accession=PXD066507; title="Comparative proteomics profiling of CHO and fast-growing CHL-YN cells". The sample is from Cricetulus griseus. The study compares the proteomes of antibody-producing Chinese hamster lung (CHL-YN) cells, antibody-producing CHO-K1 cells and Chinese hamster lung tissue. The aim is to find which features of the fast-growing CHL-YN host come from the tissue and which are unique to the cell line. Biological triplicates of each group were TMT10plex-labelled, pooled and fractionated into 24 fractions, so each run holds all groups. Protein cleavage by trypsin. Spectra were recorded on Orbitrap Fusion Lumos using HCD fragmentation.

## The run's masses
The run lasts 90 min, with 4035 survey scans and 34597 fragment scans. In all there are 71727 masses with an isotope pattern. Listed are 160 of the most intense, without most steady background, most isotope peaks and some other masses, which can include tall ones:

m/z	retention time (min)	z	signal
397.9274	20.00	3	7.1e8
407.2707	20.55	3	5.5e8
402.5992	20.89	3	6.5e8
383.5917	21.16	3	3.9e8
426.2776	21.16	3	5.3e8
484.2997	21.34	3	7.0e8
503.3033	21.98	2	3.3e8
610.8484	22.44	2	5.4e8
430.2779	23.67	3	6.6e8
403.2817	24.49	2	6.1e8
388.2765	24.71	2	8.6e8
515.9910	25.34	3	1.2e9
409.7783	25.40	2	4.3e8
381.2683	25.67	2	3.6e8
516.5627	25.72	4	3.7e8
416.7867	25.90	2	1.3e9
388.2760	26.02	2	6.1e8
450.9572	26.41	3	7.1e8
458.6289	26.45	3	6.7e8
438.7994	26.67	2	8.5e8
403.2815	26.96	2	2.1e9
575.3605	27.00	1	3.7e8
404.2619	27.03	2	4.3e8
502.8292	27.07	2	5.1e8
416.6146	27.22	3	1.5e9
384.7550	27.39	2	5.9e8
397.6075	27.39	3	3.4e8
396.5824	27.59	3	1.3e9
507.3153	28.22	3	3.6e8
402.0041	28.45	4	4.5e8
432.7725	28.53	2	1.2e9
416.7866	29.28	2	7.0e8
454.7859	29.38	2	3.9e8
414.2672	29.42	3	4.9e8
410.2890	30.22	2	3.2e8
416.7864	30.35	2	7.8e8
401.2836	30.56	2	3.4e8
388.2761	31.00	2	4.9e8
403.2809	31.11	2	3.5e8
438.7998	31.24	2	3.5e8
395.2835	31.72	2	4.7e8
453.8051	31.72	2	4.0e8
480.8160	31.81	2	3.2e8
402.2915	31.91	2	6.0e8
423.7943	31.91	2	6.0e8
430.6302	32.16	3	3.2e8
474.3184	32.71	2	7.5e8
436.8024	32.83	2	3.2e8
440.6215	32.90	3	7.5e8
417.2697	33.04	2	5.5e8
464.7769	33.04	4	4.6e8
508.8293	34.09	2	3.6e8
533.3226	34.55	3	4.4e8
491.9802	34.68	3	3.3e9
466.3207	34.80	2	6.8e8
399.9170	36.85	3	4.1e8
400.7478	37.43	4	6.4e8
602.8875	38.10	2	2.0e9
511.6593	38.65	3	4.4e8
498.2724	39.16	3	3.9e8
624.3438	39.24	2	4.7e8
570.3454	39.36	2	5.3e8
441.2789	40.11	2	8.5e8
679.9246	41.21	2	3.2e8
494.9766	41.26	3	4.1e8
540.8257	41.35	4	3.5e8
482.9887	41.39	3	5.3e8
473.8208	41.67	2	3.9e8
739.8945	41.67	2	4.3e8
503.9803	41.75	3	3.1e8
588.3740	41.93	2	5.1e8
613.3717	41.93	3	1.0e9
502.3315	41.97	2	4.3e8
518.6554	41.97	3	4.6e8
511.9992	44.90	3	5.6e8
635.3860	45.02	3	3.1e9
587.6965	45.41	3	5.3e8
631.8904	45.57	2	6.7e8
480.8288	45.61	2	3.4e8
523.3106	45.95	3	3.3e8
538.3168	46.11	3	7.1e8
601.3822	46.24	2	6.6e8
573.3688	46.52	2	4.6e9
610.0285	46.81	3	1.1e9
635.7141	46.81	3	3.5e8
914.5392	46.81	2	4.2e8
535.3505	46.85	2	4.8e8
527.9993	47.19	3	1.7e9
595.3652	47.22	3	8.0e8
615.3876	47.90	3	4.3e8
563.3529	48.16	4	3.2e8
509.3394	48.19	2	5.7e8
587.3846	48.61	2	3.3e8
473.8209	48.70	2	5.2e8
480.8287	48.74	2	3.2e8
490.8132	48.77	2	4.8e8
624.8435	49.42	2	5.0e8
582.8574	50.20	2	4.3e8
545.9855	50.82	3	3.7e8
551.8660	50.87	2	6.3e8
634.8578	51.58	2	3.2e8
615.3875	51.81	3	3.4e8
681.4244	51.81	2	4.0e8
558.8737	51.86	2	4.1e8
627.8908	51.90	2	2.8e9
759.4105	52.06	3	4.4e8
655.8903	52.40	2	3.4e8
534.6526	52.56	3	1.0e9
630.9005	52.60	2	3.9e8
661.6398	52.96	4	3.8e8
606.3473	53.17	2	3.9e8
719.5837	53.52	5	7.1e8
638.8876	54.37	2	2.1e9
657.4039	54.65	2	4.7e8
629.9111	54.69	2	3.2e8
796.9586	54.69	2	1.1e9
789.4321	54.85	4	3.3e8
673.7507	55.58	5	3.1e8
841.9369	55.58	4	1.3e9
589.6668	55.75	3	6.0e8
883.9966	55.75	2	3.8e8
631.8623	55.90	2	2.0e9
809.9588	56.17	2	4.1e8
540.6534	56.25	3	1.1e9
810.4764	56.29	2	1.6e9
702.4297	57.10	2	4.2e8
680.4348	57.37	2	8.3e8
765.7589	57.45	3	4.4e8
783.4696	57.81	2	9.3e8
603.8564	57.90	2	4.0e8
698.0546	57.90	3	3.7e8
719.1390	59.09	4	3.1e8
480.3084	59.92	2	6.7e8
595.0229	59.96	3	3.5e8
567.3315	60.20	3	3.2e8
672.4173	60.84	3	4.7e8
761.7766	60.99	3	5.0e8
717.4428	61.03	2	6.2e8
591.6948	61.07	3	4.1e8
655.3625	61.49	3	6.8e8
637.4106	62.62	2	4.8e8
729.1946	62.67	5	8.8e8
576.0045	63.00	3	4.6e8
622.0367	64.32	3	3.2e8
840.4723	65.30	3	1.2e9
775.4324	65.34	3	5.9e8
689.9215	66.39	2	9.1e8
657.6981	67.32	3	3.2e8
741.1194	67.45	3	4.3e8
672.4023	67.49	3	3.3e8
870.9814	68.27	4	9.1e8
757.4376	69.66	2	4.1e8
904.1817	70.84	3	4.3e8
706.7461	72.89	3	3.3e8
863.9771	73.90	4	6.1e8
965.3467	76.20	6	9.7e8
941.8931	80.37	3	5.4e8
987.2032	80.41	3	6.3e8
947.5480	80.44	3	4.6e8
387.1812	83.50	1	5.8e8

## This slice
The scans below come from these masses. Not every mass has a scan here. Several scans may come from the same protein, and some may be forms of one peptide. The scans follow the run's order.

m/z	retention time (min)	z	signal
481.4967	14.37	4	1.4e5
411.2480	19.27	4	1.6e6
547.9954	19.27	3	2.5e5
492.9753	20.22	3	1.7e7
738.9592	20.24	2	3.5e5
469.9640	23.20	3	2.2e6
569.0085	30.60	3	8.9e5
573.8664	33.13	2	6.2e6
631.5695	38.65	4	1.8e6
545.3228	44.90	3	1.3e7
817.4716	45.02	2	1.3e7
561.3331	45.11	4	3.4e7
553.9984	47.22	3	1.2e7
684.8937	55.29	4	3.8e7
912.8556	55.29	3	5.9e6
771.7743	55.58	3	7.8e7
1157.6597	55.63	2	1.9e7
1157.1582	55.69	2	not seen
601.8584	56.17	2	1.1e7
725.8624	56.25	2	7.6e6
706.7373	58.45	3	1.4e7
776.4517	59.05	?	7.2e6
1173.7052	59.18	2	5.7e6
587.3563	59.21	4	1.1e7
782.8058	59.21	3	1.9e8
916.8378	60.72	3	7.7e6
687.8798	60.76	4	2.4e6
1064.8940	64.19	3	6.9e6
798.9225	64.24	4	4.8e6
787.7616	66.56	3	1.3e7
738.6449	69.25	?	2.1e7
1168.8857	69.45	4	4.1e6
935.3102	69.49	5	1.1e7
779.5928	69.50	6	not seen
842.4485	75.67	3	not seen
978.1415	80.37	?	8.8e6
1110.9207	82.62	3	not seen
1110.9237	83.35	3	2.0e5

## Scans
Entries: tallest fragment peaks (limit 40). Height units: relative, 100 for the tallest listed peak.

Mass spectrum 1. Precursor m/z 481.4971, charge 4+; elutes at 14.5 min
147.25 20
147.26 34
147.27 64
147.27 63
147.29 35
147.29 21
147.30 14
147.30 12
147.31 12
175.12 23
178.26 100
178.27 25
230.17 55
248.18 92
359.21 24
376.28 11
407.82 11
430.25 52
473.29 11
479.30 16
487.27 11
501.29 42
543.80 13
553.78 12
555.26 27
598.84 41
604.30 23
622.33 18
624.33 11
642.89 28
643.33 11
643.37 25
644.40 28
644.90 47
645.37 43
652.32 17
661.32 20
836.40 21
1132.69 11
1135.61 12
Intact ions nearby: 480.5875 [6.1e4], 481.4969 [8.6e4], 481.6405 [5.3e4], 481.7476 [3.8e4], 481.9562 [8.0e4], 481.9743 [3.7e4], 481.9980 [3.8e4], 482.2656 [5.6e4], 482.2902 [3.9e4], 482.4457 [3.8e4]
Likeliest peptide: (+229.16)-EAATNTNRPSPGGHER
Est. probability: 99%
Lower-ranked matches: none
Fragment matches: 175.12 (y1+), 230.17 (cleaved tag), 359.21 (b1+), 430.25 (b2+), 473.29 (a3+), 501.29 (b3+), 553.78 (y10++), 555.26 (y5+), 604.30 (y11++), 652.32 (y6+), 661.32 (y12++), 836.40 (y8+)

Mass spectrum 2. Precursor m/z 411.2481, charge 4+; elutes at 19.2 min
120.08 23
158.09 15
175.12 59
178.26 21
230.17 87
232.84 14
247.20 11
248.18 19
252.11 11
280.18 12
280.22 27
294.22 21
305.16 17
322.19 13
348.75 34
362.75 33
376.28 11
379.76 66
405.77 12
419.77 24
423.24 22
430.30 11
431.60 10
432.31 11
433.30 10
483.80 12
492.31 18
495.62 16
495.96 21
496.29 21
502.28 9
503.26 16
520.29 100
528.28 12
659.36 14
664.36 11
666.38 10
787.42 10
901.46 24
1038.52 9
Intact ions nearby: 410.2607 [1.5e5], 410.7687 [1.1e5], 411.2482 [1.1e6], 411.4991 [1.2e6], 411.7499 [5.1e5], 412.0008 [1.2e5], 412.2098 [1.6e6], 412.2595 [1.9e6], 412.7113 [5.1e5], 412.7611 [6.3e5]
Likeliest peptide: (+229.16)-K(+229.16)HNQRPTFR
Est. probability: 99%
Lower-ranked matches: none
Fragment matches: 120.08 (imm(F)), 158.09 (y1-NH3+), 175.12 (y1+), 230.17 (cleaved tag), 252.11 (int. HN), 280.18 (b3+++), 294.22 (b1++), 305.16 (y2-NH3+), 322.19 (y2+), 362.75 (b2++), 419.77 (b3++), 423.24 (y3+), 483.80 (b4++), 502.28 (y4-H2O+), 503.26 (y4-NH3+), 520.29 (y4+), 528.28 (y8++), 659.36 (y5-NH3+), 787.42 (y6-NH3+), 901.46 (y7-NH3+), 1038.52 (y8-NH3+)

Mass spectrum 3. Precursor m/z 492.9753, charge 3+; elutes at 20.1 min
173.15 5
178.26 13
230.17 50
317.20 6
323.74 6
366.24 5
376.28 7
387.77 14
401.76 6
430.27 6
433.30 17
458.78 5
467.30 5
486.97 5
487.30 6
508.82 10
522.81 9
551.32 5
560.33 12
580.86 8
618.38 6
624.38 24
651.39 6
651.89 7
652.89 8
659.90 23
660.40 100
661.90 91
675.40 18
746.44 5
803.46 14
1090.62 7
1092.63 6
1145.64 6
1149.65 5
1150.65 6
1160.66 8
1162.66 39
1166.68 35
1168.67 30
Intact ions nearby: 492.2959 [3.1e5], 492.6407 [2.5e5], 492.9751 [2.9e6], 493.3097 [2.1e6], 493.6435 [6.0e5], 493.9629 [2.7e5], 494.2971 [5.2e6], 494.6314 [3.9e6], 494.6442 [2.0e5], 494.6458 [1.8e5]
Likeliest peptide: (+229.16)-SK(+229.16)GAGGQGK(+229.16)
Est. probability: 99%
Lower-ranked matches: none
Fragment matches: 230.17 (cleaved tag), 317.20 (b1+), 366.24 (b3++), 376.28 (y1+), 401.76 (b4++), 430.27 (b5++), 433.30 (y2+), 458.78 (b6++), 486.97 (precursor-H2O+++), 487.30 (precursor-NH3+++), 522.81 (b7++), 551.32 (b8++), 580.86 (y8++), 618.38 (y4+), 675.40 (y5+), 746.44 (y6+), 803.46 (y7+)

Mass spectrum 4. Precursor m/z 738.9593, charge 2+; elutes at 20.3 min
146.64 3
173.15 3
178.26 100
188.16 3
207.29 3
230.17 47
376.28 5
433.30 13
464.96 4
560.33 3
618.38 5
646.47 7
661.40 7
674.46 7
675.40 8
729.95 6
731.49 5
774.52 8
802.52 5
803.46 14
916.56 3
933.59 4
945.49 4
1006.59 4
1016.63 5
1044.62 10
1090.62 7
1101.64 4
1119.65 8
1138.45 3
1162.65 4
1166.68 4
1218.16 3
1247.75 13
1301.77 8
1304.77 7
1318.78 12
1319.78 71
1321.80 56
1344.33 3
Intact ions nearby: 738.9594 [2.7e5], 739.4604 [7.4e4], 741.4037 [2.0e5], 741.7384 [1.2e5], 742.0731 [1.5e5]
Same neutral mass as scan 3, at another charge and at about the same time. Recurring here: scan 3's y1+, y2+, y4+, y5+ and y7+.
Likeliest peptide: (+229.16)-SK(+229.16)GAGGQGK(+229.16)
Est. probability: 99%
Lower-ranked matches: none
Fragment matches: 230.17 (cleaved tag), 376.28 (y1+), 433.30 (y2+), 618.38 (y4+), 646.47 (a2+), 674.46 (b2+), 675.40 (y5+), 729.95 (precursor-H2O++), 731.49 (b3+), 774.52 (a4+), 802.52 (b4+), 803.46 (y7+), 916.56 (b6+), 1016.63 (a7+), 1044.62 (b7+), 1101.64 (b8+)

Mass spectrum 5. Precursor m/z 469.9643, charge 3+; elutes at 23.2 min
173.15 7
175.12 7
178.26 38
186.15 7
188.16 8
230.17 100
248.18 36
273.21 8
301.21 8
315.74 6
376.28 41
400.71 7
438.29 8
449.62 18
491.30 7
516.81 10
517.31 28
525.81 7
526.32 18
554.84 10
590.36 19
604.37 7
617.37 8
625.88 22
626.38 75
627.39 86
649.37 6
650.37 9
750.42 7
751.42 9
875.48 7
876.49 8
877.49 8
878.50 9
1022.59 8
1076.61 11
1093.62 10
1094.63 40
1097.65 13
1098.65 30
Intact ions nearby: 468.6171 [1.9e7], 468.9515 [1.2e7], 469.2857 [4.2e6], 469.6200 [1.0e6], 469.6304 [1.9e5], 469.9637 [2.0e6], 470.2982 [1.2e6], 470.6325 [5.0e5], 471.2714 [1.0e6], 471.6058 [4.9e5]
Likeliest peptide: (+229.16)-AK(+229.16)TGTDK(+229.16)
Est. probability: 90%
Lower-ranked matches: none
Fragment matches: 230.17 (cleaved tag), 273.21 (a1+), 301.21 (b1+), 376.28 (y1+), 491.30 (y2+), 516.81 (b6++), 649.37 (y4+), 750.42 (y5+)

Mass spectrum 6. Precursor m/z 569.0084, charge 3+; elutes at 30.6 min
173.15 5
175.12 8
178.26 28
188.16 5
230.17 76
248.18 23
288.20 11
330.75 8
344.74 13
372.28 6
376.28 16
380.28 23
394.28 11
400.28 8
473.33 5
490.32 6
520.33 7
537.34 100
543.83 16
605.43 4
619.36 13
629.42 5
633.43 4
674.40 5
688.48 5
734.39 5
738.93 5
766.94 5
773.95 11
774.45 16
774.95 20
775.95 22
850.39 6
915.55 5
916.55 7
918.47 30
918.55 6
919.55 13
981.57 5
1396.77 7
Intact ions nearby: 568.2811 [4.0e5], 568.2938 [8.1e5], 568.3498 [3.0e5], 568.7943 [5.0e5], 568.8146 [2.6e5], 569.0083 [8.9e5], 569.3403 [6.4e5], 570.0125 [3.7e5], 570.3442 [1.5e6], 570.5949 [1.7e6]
Likeliest peptide: (+229.16)-TK(+229.16)VPSDENK(+229.16)
Est. probability: 99%
Lower-ranked matches: none
Fragment matches: 230.17 (cleaved tag), 344.74 (b2++), 376.28 (y1+), 394.28 (b3++), 490.32 (y2+), 543.83 (b6++), 619.36 (y3+), 688.48 (b2+), 734.39 (y4+), 918.47 (y6+)

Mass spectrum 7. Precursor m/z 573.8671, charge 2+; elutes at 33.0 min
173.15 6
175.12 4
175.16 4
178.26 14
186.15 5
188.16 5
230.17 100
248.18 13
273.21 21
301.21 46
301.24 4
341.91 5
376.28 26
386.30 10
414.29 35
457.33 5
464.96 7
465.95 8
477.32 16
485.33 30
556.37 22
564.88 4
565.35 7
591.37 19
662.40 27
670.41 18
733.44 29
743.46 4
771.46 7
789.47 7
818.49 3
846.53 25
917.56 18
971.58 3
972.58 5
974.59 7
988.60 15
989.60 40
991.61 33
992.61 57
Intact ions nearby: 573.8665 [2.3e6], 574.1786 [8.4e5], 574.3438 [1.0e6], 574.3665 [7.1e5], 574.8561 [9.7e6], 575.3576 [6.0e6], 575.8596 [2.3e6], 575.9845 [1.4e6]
Likeliest peptide: (+229.16)-ALAANTK(+229.16)
Est. probability: 99%
Lower-ranked matches: none
Fragment matches: 230.17 (cleaved tag), 273.21 (a1+), 301.21 (b1+), 376.28 (y1+), 386.30 (a2+), 414.29 (b2+), 457.33 (a3+), 477.32 (y2+), 485.33 (b3+), 556.37 (b4+), 565.35 (precursor-NH3++), 591.37 (y3+), 662.40 (y4+), 670.41 (b5+), 733.44 (y5+), 743.46 (a6+), 771.46 (b6+), 846.53 (y6+)

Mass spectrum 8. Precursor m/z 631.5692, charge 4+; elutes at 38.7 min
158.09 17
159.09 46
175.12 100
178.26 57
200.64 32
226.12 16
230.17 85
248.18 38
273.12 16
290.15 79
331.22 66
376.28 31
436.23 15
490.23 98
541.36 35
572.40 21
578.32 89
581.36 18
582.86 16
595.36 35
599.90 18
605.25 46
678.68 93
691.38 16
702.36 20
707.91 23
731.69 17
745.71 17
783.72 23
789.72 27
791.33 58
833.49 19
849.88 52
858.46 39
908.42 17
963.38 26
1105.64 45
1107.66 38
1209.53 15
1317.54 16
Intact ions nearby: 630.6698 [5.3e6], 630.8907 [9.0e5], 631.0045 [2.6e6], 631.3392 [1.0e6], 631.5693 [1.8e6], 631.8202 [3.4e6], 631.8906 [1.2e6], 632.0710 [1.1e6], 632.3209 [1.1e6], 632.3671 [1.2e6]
Likeliest peptide: (+229.16)-TPLQRPQRPQEGDWDAEDR
Est. probability: 99%
Lower-ranked matches: none
Fragment matches: 158.09 (y1-NH3+), 159.09 (imm(W)), 175.12 (y1+), 226.12 (int. PQ), 230.17 (cleaved tag), 273.12 (y2-NH3+), 290.15 (y2+), 331.22 (b1+), 490.23 (y4+), 541.36 (b3+), 578.32 (b13+++), 595.36 (b8-NH3++), 605.25 (y5+), 678.68 (b15+++), 702.36 (b16+++), 707.91 (b10-NH3++), 731.69 (y18+++), 783.72 (b18+++), 791.33 (y6+), 849.88 (y14++), 858.46 (b13-NH3++), 963.38 (y8+), 1317.54 (y11+)

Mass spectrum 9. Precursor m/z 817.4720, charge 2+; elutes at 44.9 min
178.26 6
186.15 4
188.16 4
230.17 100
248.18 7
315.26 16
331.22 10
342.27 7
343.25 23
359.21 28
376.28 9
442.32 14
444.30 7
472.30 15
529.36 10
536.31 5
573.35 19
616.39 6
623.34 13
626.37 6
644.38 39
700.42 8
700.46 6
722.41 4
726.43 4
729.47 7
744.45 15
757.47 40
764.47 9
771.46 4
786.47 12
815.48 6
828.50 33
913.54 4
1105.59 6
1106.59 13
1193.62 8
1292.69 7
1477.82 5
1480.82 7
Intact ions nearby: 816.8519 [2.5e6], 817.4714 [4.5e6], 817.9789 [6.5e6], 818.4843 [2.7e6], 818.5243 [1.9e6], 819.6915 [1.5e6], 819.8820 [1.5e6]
Likeliest peptide: (+229.16)-IVSPSGAAVSC(+57.02)K(+229.16)
Est. probability: 99%
Lower-ranked matches: none
Fragment matches: 230.17 (cleaved tag), 315.26 (a1+), 343.25 (b1+), 376.28 (y1+), 442.32 (b2+), 529.36 (b3+), 536.31 (y2+), 623.34 (y3+), 722.41 (y4+), 1105.59 (y9+)

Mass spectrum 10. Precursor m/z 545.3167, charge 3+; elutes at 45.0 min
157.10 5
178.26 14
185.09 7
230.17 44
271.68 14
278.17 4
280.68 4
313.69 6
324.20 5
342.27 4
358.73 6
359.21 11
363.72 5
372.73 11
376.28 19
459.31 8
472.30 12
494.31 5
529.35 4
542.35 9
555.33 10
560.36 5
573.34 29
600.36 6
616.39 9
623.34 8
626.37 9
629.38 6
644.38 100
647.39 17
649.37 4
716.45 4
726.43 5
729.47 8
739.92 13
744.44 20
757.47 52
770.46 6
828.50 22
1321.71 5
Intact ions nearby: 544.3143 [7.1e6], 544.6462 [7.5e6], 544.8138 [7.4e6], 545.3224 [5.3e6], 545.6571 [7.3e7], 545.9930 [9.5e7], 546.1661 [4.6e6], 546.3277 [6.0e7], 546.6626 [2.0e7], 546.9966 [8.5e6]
The same neutral mass as scan 9, at another charge and at about the same time. Recurring here: that scan's b3+, y1+ and y3+.
Likeliest peptide: (+229.16)-IVSPSGAAVSC(+57.02)K(+229.16)
Est. probability: 90%
Lower-ranked matches: none
Fragment matches: 230.17 (cleaved tag), 376.28 (y1+), 529.35 (b3+), 623.34 (y3+), 770.46 (b6+)

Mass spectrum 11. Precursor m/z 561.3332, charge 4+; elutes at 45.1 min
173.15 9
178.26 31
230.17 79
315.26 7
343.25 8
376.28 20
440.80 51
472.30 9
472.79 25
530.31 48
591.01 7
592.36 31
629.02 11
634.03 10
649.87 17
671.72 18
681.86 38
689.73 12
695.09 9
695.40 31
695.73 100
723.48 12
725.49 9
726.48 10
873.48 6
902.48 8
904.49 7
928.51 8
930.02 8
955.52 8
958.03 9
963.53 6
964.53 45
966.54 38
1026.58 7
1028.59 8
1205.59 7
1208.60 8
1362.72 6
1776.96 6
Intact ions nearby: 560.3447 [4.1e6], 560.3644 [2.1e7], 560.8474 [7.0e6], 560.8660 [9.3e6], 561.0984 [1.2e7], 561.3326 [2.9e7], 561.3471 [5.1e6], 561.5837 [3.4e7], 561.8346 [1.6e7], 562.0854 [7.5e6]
Likeliest peptide: (+229.16)-LEK(+229.16)DDSTDFK(+229.16)K(+229.16)
Est. probability: 99%
Lower-ranked matches: none
Fragment matches: 230.17 (cleaved tag), 315.26 (a1+), 343.25 (b1+), 376.28 (y1+), 440.80 (y3++), 472.30 (b2+), 472.79 (b4++), 530.31 (b5++), 591.01 (y9+++), 592.36 (y6++), 634.03 (y10+++), 649.87 (y7++), 681.86 (b8++), 1362.72 (b8+)

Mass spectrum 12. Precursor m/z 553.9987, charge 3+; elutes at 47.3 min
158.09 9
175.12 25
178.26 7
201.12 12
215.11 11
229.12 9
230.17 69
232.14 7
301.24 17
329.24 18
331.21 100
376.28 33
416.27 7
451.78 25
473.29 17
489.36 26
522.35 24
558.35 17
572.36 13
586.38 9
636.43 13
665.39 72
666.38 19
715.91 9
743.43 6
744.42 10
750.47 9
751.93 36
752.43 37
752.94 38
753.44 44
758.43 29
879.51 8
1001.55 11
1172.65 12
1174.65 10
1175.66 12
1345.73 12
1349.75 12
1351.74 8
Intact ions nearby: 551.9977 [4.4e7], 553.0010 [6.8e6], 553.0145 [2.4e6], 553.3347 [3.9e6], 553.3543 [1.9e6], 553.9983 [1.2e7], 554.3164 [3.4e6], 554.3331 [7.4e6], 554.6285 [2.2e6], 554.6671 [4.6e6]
Likeliest peptide: (+229.16)-VSGLGDK(+229.16)VDVGR
Est. probability: 99%
Lower-ranked matches: none
Fragment matches: 158.09 (y1-NH3+), 175.12 (y1+), 215.11 (y2-NH3+), 230.17 (cleaved tag), 232.14 (y2+), 301.24 (a1+), 329.24 (b1+), 331.21 (y3+), 416.27 (b2+), 451.78 (y6++), 473.29 (b3+), 558.35 (b7++), 572.36 (int. DK(+229.16)V), 586.38 (b4+), 665.39 (b9++), 666.38 (y11++), 758.43 (b6+)

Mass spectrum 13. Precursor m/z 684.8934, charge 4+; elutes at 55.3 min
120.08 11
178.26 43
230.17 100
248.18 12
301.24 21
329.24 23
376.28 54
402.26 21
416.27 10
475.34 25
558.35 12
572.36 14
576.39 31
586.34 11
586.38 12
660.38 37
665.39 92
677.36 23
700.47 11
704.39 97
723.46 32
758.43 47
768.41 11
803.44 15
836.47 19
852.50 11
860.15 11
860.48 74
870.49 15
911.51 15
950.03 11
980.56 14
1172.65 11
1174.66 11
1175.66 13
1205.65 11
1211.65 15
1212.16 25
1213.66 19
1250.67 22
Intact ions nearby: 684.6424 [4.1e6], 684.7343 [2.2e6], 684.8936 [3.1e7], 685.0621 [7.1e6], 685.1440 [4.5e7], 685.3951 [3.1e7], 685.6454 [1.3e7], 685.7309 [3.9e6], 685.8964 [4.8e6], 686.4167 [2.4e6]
Relative to scan 12, this peptide measures about 1076.57 Da heavier. The peaks in common include that scan's b1+, b2+, b4+, b6+, b7++ and b9++.
Likeliest peptide: (+229.16)-VSGLGDK(+229.16)VDVGRDQEFTVK(+229.16)
Est. probability: 99%
Lower-ranked matches: none
Fragment matches: 120.08 (imm(F)), 230.17 (cleaved tag), 301.24 (a1+), 329.24 (b1+), 376.28 (y1+), 416.27 (b2+), 475.34 (y2+), 558.35 (b7++), 572.36 (int. DK(+229.16)V), 576.39 (y3+), 586.34 (b13+++), 586.38 (b4+), 660.38 (y13+++), 665.39 (b9++), 704.39 (y10++), 723.46 (y4+), 758.43 (b6+), 803.44 (y18+++), 852.50 (y5+), 870.49 (b13-NH3++), 980.56 (y6+)

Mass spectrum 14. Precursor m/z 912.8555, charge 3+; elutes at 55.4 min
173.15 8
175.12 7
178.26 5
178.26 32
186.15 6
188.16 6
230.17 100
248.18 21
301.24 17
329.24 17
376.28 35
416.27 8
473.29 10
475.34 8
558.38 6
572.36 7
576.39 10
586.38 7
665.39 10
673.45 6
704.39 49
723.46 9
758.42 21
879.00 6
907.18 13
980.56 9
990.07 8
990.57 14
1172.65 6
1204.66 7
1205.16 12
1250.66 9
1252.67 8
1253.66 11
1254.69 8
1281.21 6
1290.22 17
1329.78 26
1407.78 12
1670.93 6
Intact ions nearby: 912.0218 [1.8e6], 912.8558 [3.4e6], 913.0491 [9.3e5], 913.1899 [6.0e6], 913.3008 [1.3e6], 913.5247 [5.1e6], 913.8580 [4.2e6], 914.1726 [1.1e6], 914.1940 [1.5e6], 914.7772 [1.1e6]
The same neutral mass as scan 13, in a different charge state and at about the same time. Recurring here: that scan's b6+, b9++, y1+, y2+, y3+, y4+, y6+ and y10++.
Likeliest peptide: (+229.16)-VSGLGDK(+229.16)VDVGRDQEFTVK(+229.16)
Est. probability: 99%
Lower-ranked matches: none
Fragment matches: 230.17 (cleaved tag), 301.24 (a1+), 329.24 (b1+), 376.28 (y1+), 416.27 (b2+), 473.29 (b3+), 475.34 (y2+), 558.38 (y3-H2O+), 572.36 (int. DK(+229.16)V), 576.39 (y3+), 586.38 (b4+), 665.39 (b9++), 704.39 (y10++), 723.46 (y4+), 758.42 (b6+), 879.00 (b13++), 907.18 (precursor-NH3+++), 980.56 (y6+), 990.07 (y13++), 990.57 (y13++ 13C), 1204.66 (y18++), 1205.16 (y18++ 13C), 1329.78 (b9+), 1407.78 (y10+)

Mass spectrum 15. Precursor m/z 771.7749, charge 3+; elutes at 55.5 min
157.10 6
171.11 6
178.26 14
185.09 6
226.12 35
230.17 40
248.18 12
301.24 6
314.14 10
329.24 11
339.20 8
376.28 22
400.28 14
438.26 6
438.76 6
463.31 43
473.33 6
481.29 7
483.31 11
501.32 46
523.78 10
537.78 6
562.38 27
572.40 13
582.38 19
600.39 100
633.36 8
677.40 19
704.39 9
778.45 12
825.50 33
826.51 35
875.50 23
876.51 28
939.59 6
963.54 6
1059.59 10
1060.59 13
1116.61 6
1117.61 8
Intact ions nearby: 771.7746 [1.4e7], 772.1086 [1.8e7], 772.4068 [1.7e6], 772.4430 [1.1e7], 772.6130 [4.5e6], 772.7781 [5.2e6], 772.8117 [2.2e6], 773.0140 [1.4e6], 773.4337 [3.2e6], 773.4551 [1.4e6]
Likeliest peptide: (+229.16)-VATVPQLATSGPSPTDVSK(+229.16)
Est. probability: 99%
Lower-ranked matches: none
Fragment matches: 157.10 (int. PS-CO), 185.09 (int. PS), 226.12 (int. PQ), 230.17 (cleaved tag), 301.24 (a1+), 314.14 (int. PTD), 329.24 (b1+), 339.20 (y4++), 376.28 (y1+), 400.28 (b2+), 438.26 (y6++), 438.76 (y6++ 13C), 463.31 (y2+), 473.33 (a3+), 483.31 (b3-H2O+), 501.32 (b3+), 562.38 (y3+), 572.40 (a4+), 582.38 (b4-H2O+), 600.39 (b4+), 677.40 (y4+), 778.45 (y5+), 825.50 (b6+), 875.50 (y6+), 1059.59 (y8+), 1116.61 (y9+), 1117.61 (y9+ 13C)

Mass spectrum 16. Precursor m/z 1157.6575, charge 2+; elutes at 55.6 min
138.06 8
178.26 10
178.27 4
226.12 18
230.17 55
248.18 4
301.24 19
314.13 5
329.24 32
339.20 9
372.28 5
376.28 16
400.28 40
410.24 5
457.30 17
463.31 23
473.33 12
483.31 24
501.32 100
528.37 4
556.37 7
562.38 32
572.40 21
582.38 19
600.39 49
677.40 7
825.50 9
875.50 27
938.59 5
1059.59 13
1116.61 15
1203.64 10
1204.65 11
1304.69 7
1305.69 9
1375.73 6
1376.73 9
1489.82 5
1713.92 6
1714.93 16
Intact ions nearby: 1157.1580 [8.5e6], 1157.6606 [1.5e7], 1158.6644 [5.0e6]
Likeliest peptide: (+229.16)-VATVPQLATSGPSPTDVSK(+229.16) via the M+1 peak
Est. probability: 99%
Lower-ranked matches: none
Fragment matches: 226.12 (int. PQ), 230.17 (cleaved tag), 301.24 (a1+), 314.13 (int. PTD), 329.24 (b1+), 339.20 (int. PQL), 372.28 (a2+), 376.28 (y1+), 400.28 (b2+), 410.24 (int. PQLA), 463.31 (y2+), 473.33 (a3+), 483.31 (b3-H2O+), 501.32 (b3+), 562.38 (y3+), 572.40 (a4+), 582.38 (b4-H2O+), 600.39 (b4+), 677.40 (y4+), 825.50 (b6+), 875.50 (y6+), 938.59 (b7+), 1059.59 (y8+), 1116.61 (y9+), 1203.64 (y10+), 1204.65 (y10+ 13C), 1304.69 (y11+), 1305.69 (y11+ 13C), 1375.73 (y12+), 1376.73 (y12+ 13C), 1713.92 (y15+), 1714.93 (y15+ 13C)

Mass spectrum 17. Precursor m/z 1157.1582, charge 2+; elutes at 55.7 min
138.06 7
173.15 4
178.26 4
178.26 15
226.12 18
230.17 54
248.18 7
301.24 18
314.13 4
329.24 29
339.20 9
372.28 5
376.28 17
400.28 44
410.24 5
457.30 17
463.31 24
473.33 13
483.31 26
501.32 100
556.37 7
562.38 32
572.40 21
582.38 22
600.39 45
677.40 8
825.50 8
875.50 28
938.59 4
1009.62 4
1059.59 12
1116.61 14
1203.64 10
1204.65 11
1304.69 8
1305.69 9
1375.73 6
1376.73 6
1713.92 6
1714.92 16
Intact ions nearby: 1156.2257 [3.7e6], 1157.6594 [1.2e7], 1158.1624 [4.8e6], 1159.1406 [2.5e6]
The same neutral mass as scan 15, in a different charge state and at about the same time. Recurring here: scan 15's b6+, y1+, y2+, y3+, y4+, y6+, y8+ and y9+.
Likeliest peptide: (+229.16)-VATVPQLATSGPSPTDVSK(+229.16)
Est. probability: 99%
Lower-ranked matches: none
Fragment matches: 226.12 (int. PQ), 230.17 (cleaved tag), 301.24 (a1+), 314.13 (int. PTD), 329.24 (b1+), 339.20 (int. PQL), 372.28 (a2+), 376.28 (y1+), 400.28 (b2+), 410.24 (int. PQLA), 463.31 (y2+), 473.33 (a3+), 483.31 (b3-H2O+), 501.32 (b3+), 562.38 (y3+), 572.40 (a4+), 582.38 (b4-H2O+), 600.39 (b4+), 677.40 (y4+), 825.50 (b6+), 875.50 (y6+), 938.59 (b7+), 1009.62 (b8+), 1059.59 (y8+), 1116.61 (y9+), 1203.64 (y10+), 1204.65 (y10+ 13C), 1304.69 (y11+), 1305.69 (y11+ 13C), 1375.73 (y12+), 1376.73 (y12+ 13C), 1713.92 (y15+)

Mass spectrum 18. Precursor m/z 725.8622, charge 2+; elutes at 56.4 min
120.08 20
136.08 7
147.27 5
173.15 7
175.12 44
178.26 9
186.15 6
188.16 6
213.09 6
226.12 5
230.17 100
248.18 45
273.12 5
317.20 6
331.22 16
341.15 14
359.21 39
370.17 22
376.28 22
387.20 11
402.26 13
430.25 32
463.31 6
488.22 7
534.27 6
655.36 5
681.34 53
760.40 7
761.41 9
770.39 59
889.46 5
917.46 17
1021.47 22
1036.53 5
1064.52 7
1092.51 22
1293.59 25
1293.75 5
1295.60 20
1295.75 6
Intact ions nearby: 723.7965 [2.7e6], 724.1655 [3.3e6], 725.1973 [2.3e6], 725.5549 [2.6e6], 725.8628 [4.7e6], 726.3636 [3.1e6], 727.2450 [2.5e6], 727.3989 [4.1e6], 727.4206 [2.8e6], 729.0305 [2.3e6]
Likeliest peptide: (+229.16)-EAPQDFFPDR
Est. probability: 99%
Lower-ranked matches: none
Fragment matches: 120.08 (imm(F)), 175.12 (y1+), 213.09 (int. PD), 226.12 (int. PQ), 230.17 (cleaved tag), 273.12 (y2-NH3+), 331.22 (a1+), 341.15 (int. PQD), 359.21 (b1+), 370.17 (y3-NH3+), 387.20 (y3+), 402.26 (a2+), 430.25 (b2+), 488.22 (int. PQDF), 534.27 (y4+), 655.36 (b4+), 681.34 (y5+), 770.39 (b5+), 889.46 (a6+), 917.46 (b6+), 1021.47 (y8+), 1036.53 (a7+), 1064.52 (b7+), 1092.51 (y9+)

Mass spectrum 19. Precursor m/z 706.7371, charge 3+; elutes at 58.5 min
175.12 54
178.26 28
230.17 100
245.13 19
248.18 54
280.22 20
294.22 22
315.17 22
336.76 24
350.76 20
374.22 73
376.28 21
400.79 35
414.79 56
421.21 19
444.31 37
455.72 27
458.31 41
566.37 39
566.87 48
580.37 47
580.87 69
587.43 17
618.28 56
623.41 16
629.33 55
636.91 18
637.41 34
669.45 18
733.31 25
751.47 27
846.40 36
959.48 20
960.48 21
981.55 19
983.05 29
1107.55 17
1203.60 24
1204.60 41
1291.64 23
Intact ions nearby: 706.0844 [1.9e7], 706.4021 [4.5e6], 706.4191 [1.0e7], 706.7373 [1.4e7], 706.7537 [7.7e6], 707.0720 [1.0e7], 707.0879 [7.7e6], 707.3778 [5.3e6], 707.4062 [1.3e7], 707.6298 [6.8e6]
Likeliest peptide: (+229.16)-K(+229.16)LQSPFILDEDQAR
Est. probability: 99%
Lower-ranked matches: none
Fragment matches: 175.12 (y1+), 230.17 (cleaved tag), 294.22 (b1++), 350.76 (b2++), 374.22 (y3+), 414.79 (b3++), 458.31 (b4++), 580.37 (b6++), 587.43 (b1+), 618.28 (y5+), 636.91 (b7++), 733.31 (y6+), 846.40 (y7+), 959.48 (y8+), 960.48 (y8+ 13C), 1203.60 (y10+)

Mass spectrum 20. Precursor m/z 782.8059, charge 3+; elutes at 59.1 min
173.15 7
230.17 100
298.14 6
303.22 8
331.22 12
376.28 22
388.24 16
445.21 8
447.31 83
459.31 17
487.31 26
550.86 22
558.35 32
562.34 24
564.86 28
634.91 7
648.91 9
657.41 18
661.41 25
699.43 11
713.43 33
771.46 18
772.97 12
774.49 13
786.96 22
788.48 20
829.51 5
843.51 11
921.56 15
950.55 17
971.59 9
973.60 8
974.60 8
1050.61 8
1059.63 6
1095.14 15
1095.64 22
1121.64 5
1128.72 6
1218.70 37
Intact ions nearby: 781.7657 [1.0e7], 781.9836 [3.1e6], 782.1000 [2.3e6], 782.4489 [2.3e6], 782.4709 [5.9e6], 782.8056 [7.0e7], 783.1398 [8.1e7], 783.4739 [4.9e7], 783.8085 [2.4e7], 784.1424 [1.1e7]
Likeliest peptide: (+229.16)-TGVAVNK(+229.16)PAEFIVDAK(+229.16)
Est. probability: 99%
Lower-ranked matches: none
Fragment matches: 230.17 (cleaved tag), 298.14 (int. PAE), 303.22 (a1+), 331.22 (b1+), 376.28 (y1+), 388.24 (b2+), 445.21 (int. PAEF), 447.31 (y2+), 459.31 (a3+), 487.31 (b3+), 558.35 (b4+), 562.34 (y3+), 564.86 (b7++), 648.91 (b9++), 657.41 (b5+), 661.41 (y4+), 713.43 (b10++), 771.46 (b6+), 774.49 (y5+), 786.96 (b11++), 788.48 (y10++), 843.51 (b12++), 921.56 (y6+), 950.55 (b14++), 1050.61 (y7+), 1121.64 (y8+), 1128.72 (b7+), 1218.70 (y9+)

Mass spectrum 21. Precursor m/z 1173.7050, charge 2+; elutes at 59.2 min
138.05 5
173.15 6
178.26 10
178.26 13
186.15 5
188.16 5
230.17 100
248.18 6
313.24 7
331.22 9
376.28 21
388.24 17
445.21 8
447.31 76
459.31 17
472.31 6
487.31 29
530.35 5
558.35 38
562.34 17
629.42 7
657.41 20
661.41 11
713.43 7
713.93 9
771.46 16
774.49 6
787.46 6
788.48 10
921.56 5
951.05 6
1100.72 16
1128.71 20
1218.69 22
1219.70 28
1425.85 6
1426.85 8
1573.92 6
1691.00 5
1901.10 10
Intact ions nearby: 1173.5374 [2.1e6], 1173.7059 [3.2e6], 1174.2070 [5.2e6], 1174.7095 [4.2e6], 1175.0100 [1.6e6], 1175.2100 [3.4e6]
Same neutral mass as scan 20, at another charge and at about the same time. Recurring here: scan 20's y1+, y2+, y3+, y4+, y5+, y6+, y9+ and y10++.
Likeliest peptide: (+229.16)-TGVAVNK(+229.16)PAEFIVDAK(+229.16)
Est. probability: 99%
Lower-ranked matches: none
Fragment matches: 230.17 (cleaved tag), 331.22 (b1+), 376.28 (y1+), 388.24 (b2+), 445.21 (int. PAEF), 447.31 (y2+), 459.31 (a3+), 472.31 (int. NK(+229.16)), 487.31 (b3+), 530.35 (a4+), 558.35 (b4+), 562.34 (y3+), 629.42 (a5+), 657.41 (b5+), 661.41 (y4+), 713.43 (b10++), 713.93 (b10++ 13C), 771.46 (b6+), 774.49 (y5+), 788.48 (y10++), 921.56 (y6+), 1100.72 (a7+), 1128.71 (b7+), 1218.69 (y9+), 1219.70 (y9+ 13C), 1425.85 (b10+), 1426.85 (b10+ 13C)

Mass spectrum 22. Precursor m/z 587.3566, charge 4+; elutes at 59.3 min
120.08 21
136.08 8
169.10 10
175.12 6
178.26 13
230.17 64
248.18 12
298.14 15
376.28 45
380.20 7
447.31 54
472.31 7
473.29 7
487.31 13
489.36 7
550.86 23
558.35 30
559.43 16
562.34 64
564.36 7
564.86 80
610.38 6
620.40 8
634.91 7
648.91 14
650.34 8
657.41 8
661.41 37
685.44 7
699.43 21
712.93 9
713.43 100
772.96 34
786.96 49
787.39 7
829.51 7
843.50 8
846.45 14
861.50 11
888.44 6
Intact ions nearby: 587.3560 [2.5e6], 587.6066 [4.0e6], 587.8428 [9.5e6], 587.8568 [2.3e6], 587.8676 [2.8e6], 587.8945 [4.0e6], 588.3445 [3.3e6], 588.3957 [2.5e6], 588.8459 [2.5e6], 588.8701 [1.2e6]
The same neutral mass as scan 20, at another charge and at about the same time. Shared peaks include scan 20's b9++, b10++, b11++, b12++, y1+, y2+, y3+ and y4+.
Likeliest peptide: (+229.16)-TGVAVNK(+229.16)PAEFIVDAK(+229.16)
Est. probability: 99%
Lower-ranked matches: none
Fragment matches: 120.08 (imm(F)), 169.10 (int. PA), 230.17 (cleaved tag), 298.14 (int. PAE), 376.28 (y1+), 447.31 (y2+), 472.31 (int. NK(+229.16)), 487.31 (b3+), 558.35 (b4+), 562.34 (y3+), 564.86 (b7++), 648.91 (b9++), 657.41 (b5+), 661.41 (y4+), 713.43 (b10++), 786.96 (b11++), 843.50 (b12++)

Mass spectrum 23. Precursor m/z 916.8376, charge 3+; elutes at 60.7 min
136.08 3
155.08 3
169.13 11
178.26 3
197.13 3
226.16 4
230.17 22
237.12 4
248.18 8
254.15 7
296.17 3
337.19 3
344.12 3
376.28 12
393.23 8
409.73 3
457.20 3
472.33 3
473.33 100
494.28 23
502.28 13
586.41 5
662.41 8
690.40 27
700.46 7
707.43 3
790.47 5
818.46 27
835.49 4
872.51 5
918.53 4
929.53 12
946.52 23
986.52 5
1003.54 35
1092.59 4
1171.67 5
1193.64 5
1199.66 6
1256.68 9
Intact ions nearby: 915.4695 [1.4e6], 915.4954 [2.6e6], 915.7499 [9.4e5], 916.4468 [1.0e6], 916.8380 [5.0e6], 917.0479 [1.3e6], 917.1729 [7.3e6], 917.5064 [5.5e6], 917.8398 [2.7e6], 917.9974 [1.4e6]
Likeliest peptide: (+229.16)-YTPVQQGPVGISVTYGGDNIPK(+229.16)
Est. probability: 99%
Lower-ranked matches: none
Fragment matches: 136.08 (imm(Y)), 155.08 (int. GP), 169.13 (int. PV-CO), 197.13 (int. PV), 230.17 (cleaved tag), 254.15 (int. GPV), 344.12 (int. GGDN), 376.28 (y1+), 393.23 (b1+), 473.33 (y2+), 494.28 (b2+), 586.41 (y3+), 662.41 (a4+), 690.40 (b4+), 700.46 (y4+), 790.47 (a5+), 818.46 (b5+), 872.51 (y6+), 918.53 (a6+), 929.53 (y7+), 946.52 (b6+), 986.52 (b7-NH3+), 1003.54 (b7+), 1092.59 (y8+), 1171.67 (a9+), 1193.64 (y9+), 1199.66 (b9+), 1256.68 (b10+)

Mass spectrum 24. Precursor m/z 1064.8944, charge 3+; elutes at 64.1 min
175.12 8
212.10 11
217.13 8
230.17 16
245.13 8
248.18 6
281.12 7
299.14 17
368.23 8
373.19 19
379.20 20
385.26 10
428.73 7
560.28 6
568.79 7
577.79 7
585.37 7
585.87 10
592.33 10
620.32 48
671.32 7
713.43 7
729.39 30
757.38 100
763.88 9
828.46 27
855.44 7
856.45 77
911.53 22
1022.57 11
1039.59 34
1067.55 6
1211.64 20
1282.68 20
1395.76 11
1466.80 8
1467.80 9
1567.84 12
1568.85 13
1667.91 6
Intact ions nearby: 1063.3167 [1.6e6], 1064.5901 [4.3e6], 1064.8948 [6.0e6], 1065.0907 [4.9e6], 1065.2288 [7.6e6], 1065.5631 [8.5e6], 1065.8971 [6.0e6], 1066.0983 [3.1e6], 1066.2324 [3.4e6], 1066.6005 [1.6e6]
Likeliest peptide: (+229.16)-FGGEHVPNSPFQVTALAGDQPTVQTPLR
Est. probability: 99%
Lower-ranked matches: none
Fragment matches: 175.12 (y1+), 212.10 (int. PN), 217.13 (int. PF-CO), 230.17 (cleaved tag), 245.13 (int. PF), 281.12 (int. PNS-H2O), 299.14 (int. PNS), 368.23 (y3-NH3+), 373.19 (int. PFQ), 379.20 (b5++), 385.26 (y3+), 428.73 (b6++), 568.79 (b9-H2O++), 577.79 (b9++), 592.33 (a4+), 620.32 (b4+), 671.32 (int. PNSPFQ), 713.43 (y6+), 729.39 (a5+), 757.38 (b5+), 763.88 (b12++), 828.46 (a6+), 856.45 (b6+), 911.53 (y8+), 1022.57 (y9-NH3+), 1039.59 (y9+), 1067.55 (b8+), 1211.64 (y11+), 1282.68 (y12+), 1395.76 (y13+), 1466.80 (y14+), 1467.80 (y14+ 13C), 1567.84 (y15+), 1568.85 (y15+ 13C)

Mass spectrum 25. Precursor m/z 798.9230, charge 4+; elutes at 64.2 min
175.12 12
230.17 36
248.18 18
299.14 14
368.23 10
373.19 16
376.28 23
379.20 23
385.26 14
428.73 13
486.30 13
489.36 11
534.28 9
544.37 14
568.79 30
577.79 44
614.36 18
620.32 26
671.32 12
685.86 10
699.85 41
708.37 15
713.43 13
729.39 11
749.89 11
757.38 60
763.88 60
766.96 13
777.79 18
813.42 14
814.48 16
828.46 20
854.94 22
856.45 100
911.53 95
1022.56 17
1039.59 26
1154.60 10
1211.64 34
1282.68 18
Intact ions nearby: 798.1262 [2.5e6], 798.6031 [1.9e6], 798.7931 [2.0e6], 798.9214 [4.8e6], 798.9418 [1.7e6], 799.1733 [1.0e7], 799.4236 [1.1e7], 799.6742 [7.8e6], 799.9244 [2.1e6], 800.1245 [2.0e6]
The same neutral mass as scan 24, at another charge and at about the same time. Recurring here: scan 24's b12++, y1+, y3+, y6+, y8+, y9+, y11+ and y12+.
Likeliest peptide: (+229.16)-FGGEHVPNSPFQVTALAGDQPTVQTPLR
Est. probability: 99%
Lower-ranked matches: none
Fragment matches: 175.12 (y1+), 230.17 (cleaved tag), 299.14 (int. PNS), 368.23 (y3-NH3+), 373.19 (int. PFQ), 379.20 (b5++), 385.26 (y3+), 428.73 (b6++), 486.30 (y4+), 534.28 (b8++), 568.79 (b9-H2O++), 577.79 (b9++), 614.36 (y5+), 620.32 (b4+), 671.32 (int. PNSPFQ), 699.85 (b11++), 713.43 (y6+), 729.39 (a5+), 757.38 (b5+), 763.88 (b12++), 813.42 (b13++), 814.48 (y7+), 828.46 (a6+), 854.94 (b14-H2O++), 856.45 (b6+), 911.53 (y8+), 1022.56 (y9-NH3+), 1039.59 (y9+), 1211.64 (y11+), 1282.68 (y12+)

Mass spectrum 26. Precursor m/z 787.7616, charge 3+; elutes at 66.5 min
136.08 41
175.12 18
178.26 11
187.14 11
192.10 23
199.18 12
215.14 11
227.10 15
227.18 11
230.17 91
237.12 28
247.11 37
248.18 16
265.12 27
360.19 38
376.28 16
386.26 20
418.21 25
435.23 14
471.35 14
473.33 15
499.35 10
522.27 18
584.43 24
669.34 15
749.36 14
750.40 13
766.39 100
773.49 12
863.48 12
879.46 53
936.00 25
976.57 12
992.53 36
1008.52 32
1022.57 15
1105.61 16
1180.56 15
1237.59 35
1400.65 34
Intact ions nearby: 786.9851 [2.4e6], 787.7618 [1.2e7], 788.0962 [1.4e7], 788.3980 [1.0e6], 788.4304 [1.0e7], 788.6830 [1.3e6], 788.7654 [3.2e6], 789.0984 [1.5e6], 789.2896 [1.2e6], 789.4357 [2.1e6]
Likeliest peptide: YTILIK(+229.16)YGGDEIPFSPYR
Est. probability: 99%
Lower-ranked matches: none
Fragment matches: 136.08 (imm(Y)), 175.12 (y1+), 187.14 (int. TI-CO), 199.18 (int. IL-CO), 215.14 (int. TI), 227.18 (int. IL), 230.17 (cleaved tag), 237.12 (a2+), 247.11 (b2-H2O+), 265.12 (b2+), 360.19 (b3-H2O+), 418.21 (y3-NH3+), 435.23 (y3+), 471.35 (int. IK(+229.16)), 522.27 (y4+), 584.43 (int. LIK(+229.16)), 669.34 (y5+), 749.36 (y6-NH3+), 766.39 (y6+), 936.00 (y14++), 992.53 (y15++), 1008.52 (y8+), 1180.56 (y10+), 1237.59 (y11+), 1400.65 (y12+)

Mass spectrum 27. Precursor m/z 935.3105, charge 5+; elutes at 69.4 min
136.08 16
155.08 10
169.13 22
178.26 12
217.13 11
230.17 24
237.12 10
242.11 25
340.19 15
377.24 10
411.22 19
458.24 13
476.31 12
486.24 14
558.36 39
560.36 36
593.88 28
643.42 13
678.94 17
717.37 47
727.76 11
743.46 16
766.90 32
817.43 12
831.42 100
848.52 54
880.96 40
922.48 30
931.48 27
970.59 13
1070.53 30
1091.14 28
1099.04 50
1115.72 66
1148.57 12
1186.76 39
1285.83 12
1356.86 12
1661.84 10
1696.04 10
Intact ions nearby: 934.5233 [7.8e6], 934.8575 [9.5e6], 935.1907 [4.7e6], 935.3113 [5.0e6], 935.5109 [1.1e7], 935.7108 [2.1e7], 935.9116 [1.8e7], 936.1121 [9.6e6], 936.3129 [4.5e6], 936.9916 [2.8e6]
Likeliest peptide: (+229.16)-FVPREEGPYEVEVTYDGVPVPGSPFPLEAVAPTK(+229.16)PSK(+229.16)
Est. probability: 99%
Lower-ranked matches: none
Fragment matches: 136.08 (imm(Y)), 155.08 (int. GP), 230.17 (cleaved tag), 242.11 (int. PGS), 340.19 (int. PLE), 377.24 (b1+), 411.22 (int. PLEA), 476.31 (b2+), 486.24 (int. PGSPF), 558.36 (y6++), 560.36 (y3+), 593.88 (y7++), 643.42 (y8++), 678.94 (y9++), 717.37 (b10++), 727.76 (y17+++), 743.46 (y10++), 766.90 (b11++), 831.42 (b12++), 848.52 (y12++), 880.96 (b13++), 922.48 (b14-H2O++), 931.48 (b14++), 970.59 (y14++), 1070.53 (b16++), 1091.14 (y17++), 1099.04 (b17++), 1115.72 (y6+), 1148.57 (b18++), 1186.76 (y7+), 1285.83 (y8+), 1356.86 (y9+), 1661.84 (b12+), 1696.04 (y12+)

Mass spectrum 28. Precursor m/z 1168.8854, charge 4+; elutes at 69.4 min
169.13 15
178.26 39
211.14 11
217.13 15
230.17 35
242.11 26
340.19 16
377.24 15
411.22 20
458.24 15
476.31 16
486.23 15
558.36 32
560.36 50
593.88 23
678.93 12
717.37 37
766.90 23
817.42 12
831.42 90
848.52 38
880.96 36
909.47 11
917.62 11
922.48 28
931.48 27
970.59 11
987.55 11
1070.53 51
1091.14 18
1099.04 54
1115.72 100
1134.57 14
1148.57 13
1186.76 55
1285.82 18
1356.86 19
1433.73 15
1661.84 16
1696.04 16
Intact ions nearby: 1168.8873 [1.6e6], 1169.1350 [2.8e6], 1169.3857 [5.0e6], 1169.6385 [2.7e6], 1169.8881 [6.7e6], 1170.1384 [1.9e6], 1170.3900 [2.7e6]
The same neutral mass as scan 27, at another charge and at about the same time. The peaks in common include that scan's y7++, y8+, y9+, y9++, y12+, y12++, y14++ and y17++.
Likeliest peptide: (+229.16)-FVPREEGPYEVEVTYDGVPVPGSPFPLEAVAPTK(+229.16)PSK(+229.16)
Est. probability: 99%
Lower-ranked matches: none
Fragment matches: 211.14 (int. PL), 230.17 (cleaved tag), 242.11 (int. PGS), 340.19 (int. PLE), 377.24 (b1+), 411.22 (int. PLEA), 476.31 (b2+), 486.23 (int. PGSPF), 558.36 (y6++), 560.36 (y3+), 593.88 (y7++), 678.93 (y9++), 717.37 (b10++), 766.90 (b11++), 831.42 (b12++), 848.52 (y12++), 880.96 (b13++), 917.62 (y4+), 922.48 (b14-H2O++), 931.48 (b14++), 970.59 (y14++), 987.55 (b6+), 1070.53 (b16++), 1091.14 (y17++), 1099.04 (b17++), 1115.72 (y6+), 1148.57 (b18++), 1186.76 (y7+), 1285.82 (y8+), 1356.86 (y9+), 1433.73 (b10+), 1661.84 (b12+), 1696.04 (y12+)

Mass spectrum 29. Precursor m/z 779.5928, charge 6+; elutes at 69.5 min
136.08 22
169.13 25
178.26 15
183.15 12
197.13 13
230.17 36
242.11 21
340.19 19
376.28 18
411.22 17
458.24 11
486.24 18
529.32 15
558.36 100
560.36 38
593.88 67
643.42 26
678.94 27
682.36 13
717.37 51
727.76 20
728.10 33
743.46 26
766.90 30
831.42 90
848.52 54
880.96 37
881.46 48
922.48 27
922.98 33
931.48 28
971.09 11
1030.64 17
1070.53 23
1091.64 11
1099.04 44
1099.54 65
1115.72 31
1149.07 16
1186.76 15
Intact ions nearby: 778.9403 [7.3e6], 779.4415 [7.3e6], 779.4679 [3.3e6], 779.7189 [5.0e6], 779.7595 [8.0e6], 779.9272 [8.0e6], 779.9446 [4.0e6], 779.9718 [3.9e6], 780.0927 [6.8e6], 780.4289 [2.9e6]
The same neutral mass as scan 28, in a different charge state and at about the same time. Shared peaks include scan 28's b17++, y3+, y6+, y6++, y7+, y7++, y9++ and y12++.
Likeliest peptide: (+229.16)-FVPREEGPYEVEVTYDGVPVPGSPFPLEAVAPTK(+229.16)PSK(+229.16)
Est. probability: 90%
Lower-ranked matches: none
Fragment matches: 136.08 (imm(Y)), 169.13 (int. VP-CO), 197.13 (int. VP), 230.17 (cleaved tag), 242.11 (int. PGS), 340.19 (int. PLE), 376.28 (y1+), 411.22 (int. PLEA), 486.24 (int. PGSPF), 558.36 (y6++), 560.36 (y3+), 593.88 (y7++), 643.42 (y8++), 678.94 (y9++), 717.37 (b10++), 727.76 (y17+++), 728.10 (y17+++ 13C), 743.46 (y10++), 766.90 (b11++), 831.42 (b12++), 848.52 (y12++), 880.96 (b13++), 881.46 (b13++ 13C), 922.48 (b14-H2O++), 922.98 (b14-H2O++ 13C), 931.48 (b14++), 1070.53 (b16++), 1099.04 (b17++), 1099.54 (b17++ 13C), 1115.72 (y6+), 1186.76 (y7+)

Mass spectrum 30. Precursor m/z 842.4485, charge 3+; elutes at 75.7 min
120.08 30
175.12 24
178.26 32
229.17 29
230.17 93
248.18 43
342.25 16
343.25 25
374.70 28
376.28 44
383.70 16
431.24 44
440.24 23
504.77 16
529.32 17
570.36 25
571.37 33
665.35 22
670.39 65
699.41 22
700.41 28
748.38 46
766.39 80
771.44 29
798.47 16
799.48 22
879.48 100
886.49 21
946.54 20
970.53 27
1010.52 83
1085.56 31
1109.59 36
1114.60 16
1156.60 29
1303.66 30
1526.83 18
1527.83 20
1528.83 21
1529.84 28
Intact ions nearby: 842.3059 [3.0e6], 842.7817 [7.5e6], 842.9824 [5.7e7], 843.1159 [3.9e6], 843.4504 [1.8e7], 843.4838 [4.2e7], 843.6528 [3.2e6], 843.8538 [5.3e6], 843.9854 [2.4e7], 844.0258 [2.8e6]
Likeliest peptide: (+229.16)-GAGSYTIMVLFADQATPTSPIR
Est. probability: 99%
Lower-ranked matches: none
Fragment matches: 120.08 (imm(F)), 175.12 (y1+), 230.17 (cleaved tag), 665.35 (b5+), 670.39 (y6+), 748.38 (b6-H2O+), 766.39 (b6+), 771.44 (y7+), 879.48 (b7+), 970.53 (y9+), 1010.52 (b8+), 1085.56 (y10+), 1109.59 (b9+), 1156.60 (y11+), 1303.66 (y12+)
Further peaks fit a co-eluting peptide: (+229.16)-LLDEVFFSEK(+229.16) [z=2] - 376.28 (y1+), 571.37 (b3+), 700.41 (b4+), 799.48 (b5+), 886.49 (y5+), 946.54 (b6+), 1114.60 (y7+)

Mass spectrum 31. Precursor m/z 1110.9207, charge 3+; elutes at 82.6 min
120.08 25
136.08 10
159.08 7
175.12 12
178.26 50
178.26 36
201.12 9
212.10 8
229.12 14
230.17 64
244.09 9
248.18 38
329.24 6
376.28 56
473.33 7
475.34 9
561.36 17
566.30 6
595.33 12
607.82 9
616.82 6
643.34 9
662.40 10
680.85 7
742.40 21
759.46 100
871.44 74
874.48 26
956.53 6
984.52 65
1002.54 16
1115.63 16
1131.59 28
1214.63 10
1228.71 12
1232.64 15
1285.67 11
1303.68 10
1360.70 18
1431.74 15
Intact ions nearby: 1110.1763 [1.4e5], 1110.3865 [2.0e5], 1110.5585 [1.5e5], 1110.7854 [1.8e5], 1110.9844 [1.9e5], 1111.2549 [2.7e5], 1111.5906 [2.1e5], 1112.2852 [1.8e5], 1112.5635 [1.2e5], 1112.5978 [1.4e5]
Likeliest peptide: (+229.16)-TTYFEIFTAGAGTGEVEVIIQDPTGQK(+229.16)
Est. probability: 99%
Lower-ranked matches: none
Fragment matches: 120.08 (imm(F)), 136.08 (imm(Y)), 159.08 (int. GT), 201.12 (int. EV-CO), 229.12 (int. EV), 230.17 (cleaved tag), 244.09 (int. QD), 376.28 (y1+), 561.36 (y3+), 595.33 (b3+), 662.40 (y4+), 742.40 (b4+), 759.46 (y5+), 871.44 (b5+), 874.48 (y6+), 956.53 (a6+), 984.52 (b6+), 1002.54 (y7+), 1115.63 (y8+), 1131.59 (b7+), 1214.63 (b8-H2O+), 1228.71 (y9+), 1232.64 (b8+), 1285.67 (b9-H2O+), 1303.68 (b9+), 1360.70 (b10+), 1431.74 (b11+)

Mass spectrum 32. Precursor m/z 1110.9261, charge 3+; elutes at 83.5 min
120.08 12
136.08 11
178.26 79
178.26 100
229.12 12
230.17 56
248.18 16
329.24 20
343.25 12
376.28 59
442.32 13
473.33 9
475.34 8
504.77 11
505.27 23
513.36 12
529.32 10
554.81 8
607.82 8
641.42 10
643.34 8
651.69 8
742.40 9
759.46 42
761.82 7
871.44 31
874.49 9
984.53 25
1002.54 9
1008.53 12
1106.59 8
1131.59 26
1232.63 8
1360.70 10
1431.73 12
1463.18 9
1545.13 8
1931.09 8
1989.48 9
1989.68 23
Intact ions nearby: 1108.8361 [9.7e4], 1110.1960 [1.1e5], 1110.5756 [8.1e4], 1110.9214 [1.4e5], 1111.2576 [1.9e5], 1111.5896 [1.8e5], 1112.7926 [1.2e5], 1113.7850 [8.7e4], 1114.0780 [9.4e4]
The same precursor as scan 31. Recurring here: that scan's b7+, b8+, b10+, b11+, y1+, y5+, y6+ and y7+.
Likeliest peptide: (+229.16)-TTYFEIFTAGAGTGEVEVIIQDPTGQK(+229.16)
Est. probability: 90%
Lower-ranked matches: none
Fragment matches: 120.08 (imm(F)), 136.08 (imm(Y)), 230.17 (cleaved tag), 376.28 (y1+), 742.40 (b4+), 759.46 (y5+), 871.44 (b5+), 874.49 (y6+), 984.53 (b6+), 1002.54 (y7+), 1131.59 (b7+), 1232.63 (b8+), 1360.70 (b10+), 1431.73 (b11+)

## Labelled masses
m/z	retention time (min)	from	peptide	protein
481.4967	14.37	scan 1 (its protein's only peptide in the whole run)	(+229.16)-EAATNTNRPSPGGHER	Nuclear protein 1 (G3IK17) (rests on one peptide)
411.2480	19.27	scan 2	(+229.16)-K(+229.16)HNQRPTFR	Flna
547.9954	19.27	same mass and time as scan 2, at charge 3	(+229.16)-K(+229.16)HNQRPTFR	Flna
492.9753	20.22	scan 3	(+229.16)-SK(+229.16)GAGGQGK(+229.16)	Flna
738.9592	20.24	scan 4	(+229.16)-SK(+229.16)GAGGQGK(+229.16)	Flna
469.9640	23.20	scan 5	(+229.16)-AK(+229.16)TGTDK(+229.16)	Cotl1
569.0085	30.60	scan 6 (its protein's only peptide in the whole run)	(+229.16)-TK(+229.16)VPSDENK(+229.16)	Ankzf1 (rests on one peptide)
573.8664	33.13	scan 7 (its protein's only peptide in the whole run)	(+229.16)-ALAANTK(+229.16)	D-aminoacyl-tRNA deacylase (A0A061I3B6) (rests on one peptide)
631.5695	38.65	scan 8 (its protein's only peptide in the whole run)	(+229.16)-TPLQRPQRPQEGDWDAEDR	PHD and RING finger domain-containing protein 1 (A0A061ICT2) (rests on one peptide)
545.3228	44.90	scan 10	(+229.16)-IVSPSGAAVSC(+57.02)K(+229.16)	Flna
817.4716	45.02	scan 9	(+229.16)-IVSPSGAAVSC(+57.02)K(+229.16)	Flna
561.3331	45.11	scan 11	(+229.16)-LEK(+229.16)DDSTDFK(+229.16)K(+229.16)	Protein phosphatase 1 regulatory subunit (A0A8C2MD94)
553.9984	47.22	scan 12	(+229.16)-VSGLGDK(+229.16)VDVGR	Flna
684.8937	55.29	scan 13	(+229.16)-VSGLGDK(+229.16)VDVGRDQEFTVK(+229.16)	Flna
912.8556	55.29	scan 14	(+229.16)-VSGLGDK(+229.16)VDVGRDQEFTVK(+229.16)	Flna
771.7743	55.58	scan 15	(+229.16)-VATVPQLATSGPSPTDVSK(+229.16)	Flna
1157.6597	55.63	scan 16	(+229.16)-VATVPQLATSGPSPTDVSK(+229.16) via the M+1 peak	Flna
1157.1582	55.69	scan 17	(+229.16)-VATVPQLATSGPSPTDVSK(+229.16)	Flna
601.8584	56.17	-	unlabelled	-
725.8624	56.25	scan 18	(+229.16)-EAPQDFFPDR	Flna
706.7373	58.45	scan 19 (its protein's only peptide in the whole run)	(+229.16)-K(+229.16)LQSPFILDEDQAR	UDP-N-acetylhexosamine pyrophosphorylase-like protein 1 (G3IJB9) (rests on one peptide)
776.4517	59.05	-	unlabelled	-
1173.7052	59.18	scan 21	(+229.16)-TGVAVNK(+229.16)PAEFIVDAK(+229.16)	Flna
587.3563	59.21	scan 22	(+229.16)-TGVAVNK(+229.16)PAEFIVDAK(+229.16)	Flna
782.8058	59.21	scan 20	(+229.16)-TGVAVNK(+229.16)PAEFIVDAK(+229.16)	Flna
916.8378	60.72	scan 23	(+229.16)-YTPVQQGPVGISVTYGGDNIPK(+229.16)	Flna
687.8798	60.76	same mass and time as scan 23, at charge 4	(+229.16)-YTPVQQGPVGISVTYGGDNIPK(+229.16)	Flna
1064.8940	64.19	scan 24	(+229.16)-FGGEHVPNSPFQVTALAGDQPTVQTPLR	Flna
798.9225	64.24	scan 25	(+229.16)-FGGEHVPNSPFQVTALAGDQPTVQTPLR	Flna
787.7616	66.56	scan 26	YTILIK(+229.16)YGGDEIPFSPYR	Flna
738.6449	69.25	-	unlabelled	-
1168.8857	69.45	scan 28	(+229.16)-FVPREEGPYEVEVTYDGVPVPGSPFPLEAVAPTK(+229.16)PSK(+229.16)	Flna
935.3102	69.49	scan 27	(+229.16)-FVPREEGPYEVEVTYDGVPVPGSPFPLEAVAPTK(+229.16)PSK(+229.16)	Flna
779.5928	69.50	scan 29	(+229.16)-FVPREEGPYEVEVTYDGVPVPGSPFPLEAVAPTK(+229.16)PSK(+229.16)	Flna
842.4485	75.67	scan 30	(+229.16)-GAGSYTIMVLFADQATPTSPIR	Flna
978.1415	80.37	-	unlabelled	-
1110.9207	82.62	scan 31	(+229.16)-TTYFEIFTAGAGTGEVEVIIQDPTGQK(+229.16)	Flna
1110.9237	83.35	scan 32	(+229.16)-TTYFEIFTAGAGTGEVEVIIQDPTGQK(+229.16)	Flna

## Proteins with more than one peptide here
- Scans 2, 3, 4, 9, 10, 12, 13, 14, 15, 16, 17, 18, 20, 21, 22, 23, 24, 25, 26, 27, 28, 29, 30, 31 and 32: 14 peptides of Filamin, alpha (Flna, A0A8C2LZW1). These scans cover residues 92-100, 401-427, 665-674, 685-700, 842-863, 937-958, 976-1003, 1008-1019, 1033-1069, 1616-1633, 1726-1753 and 2541-2559 of its 2647 residues.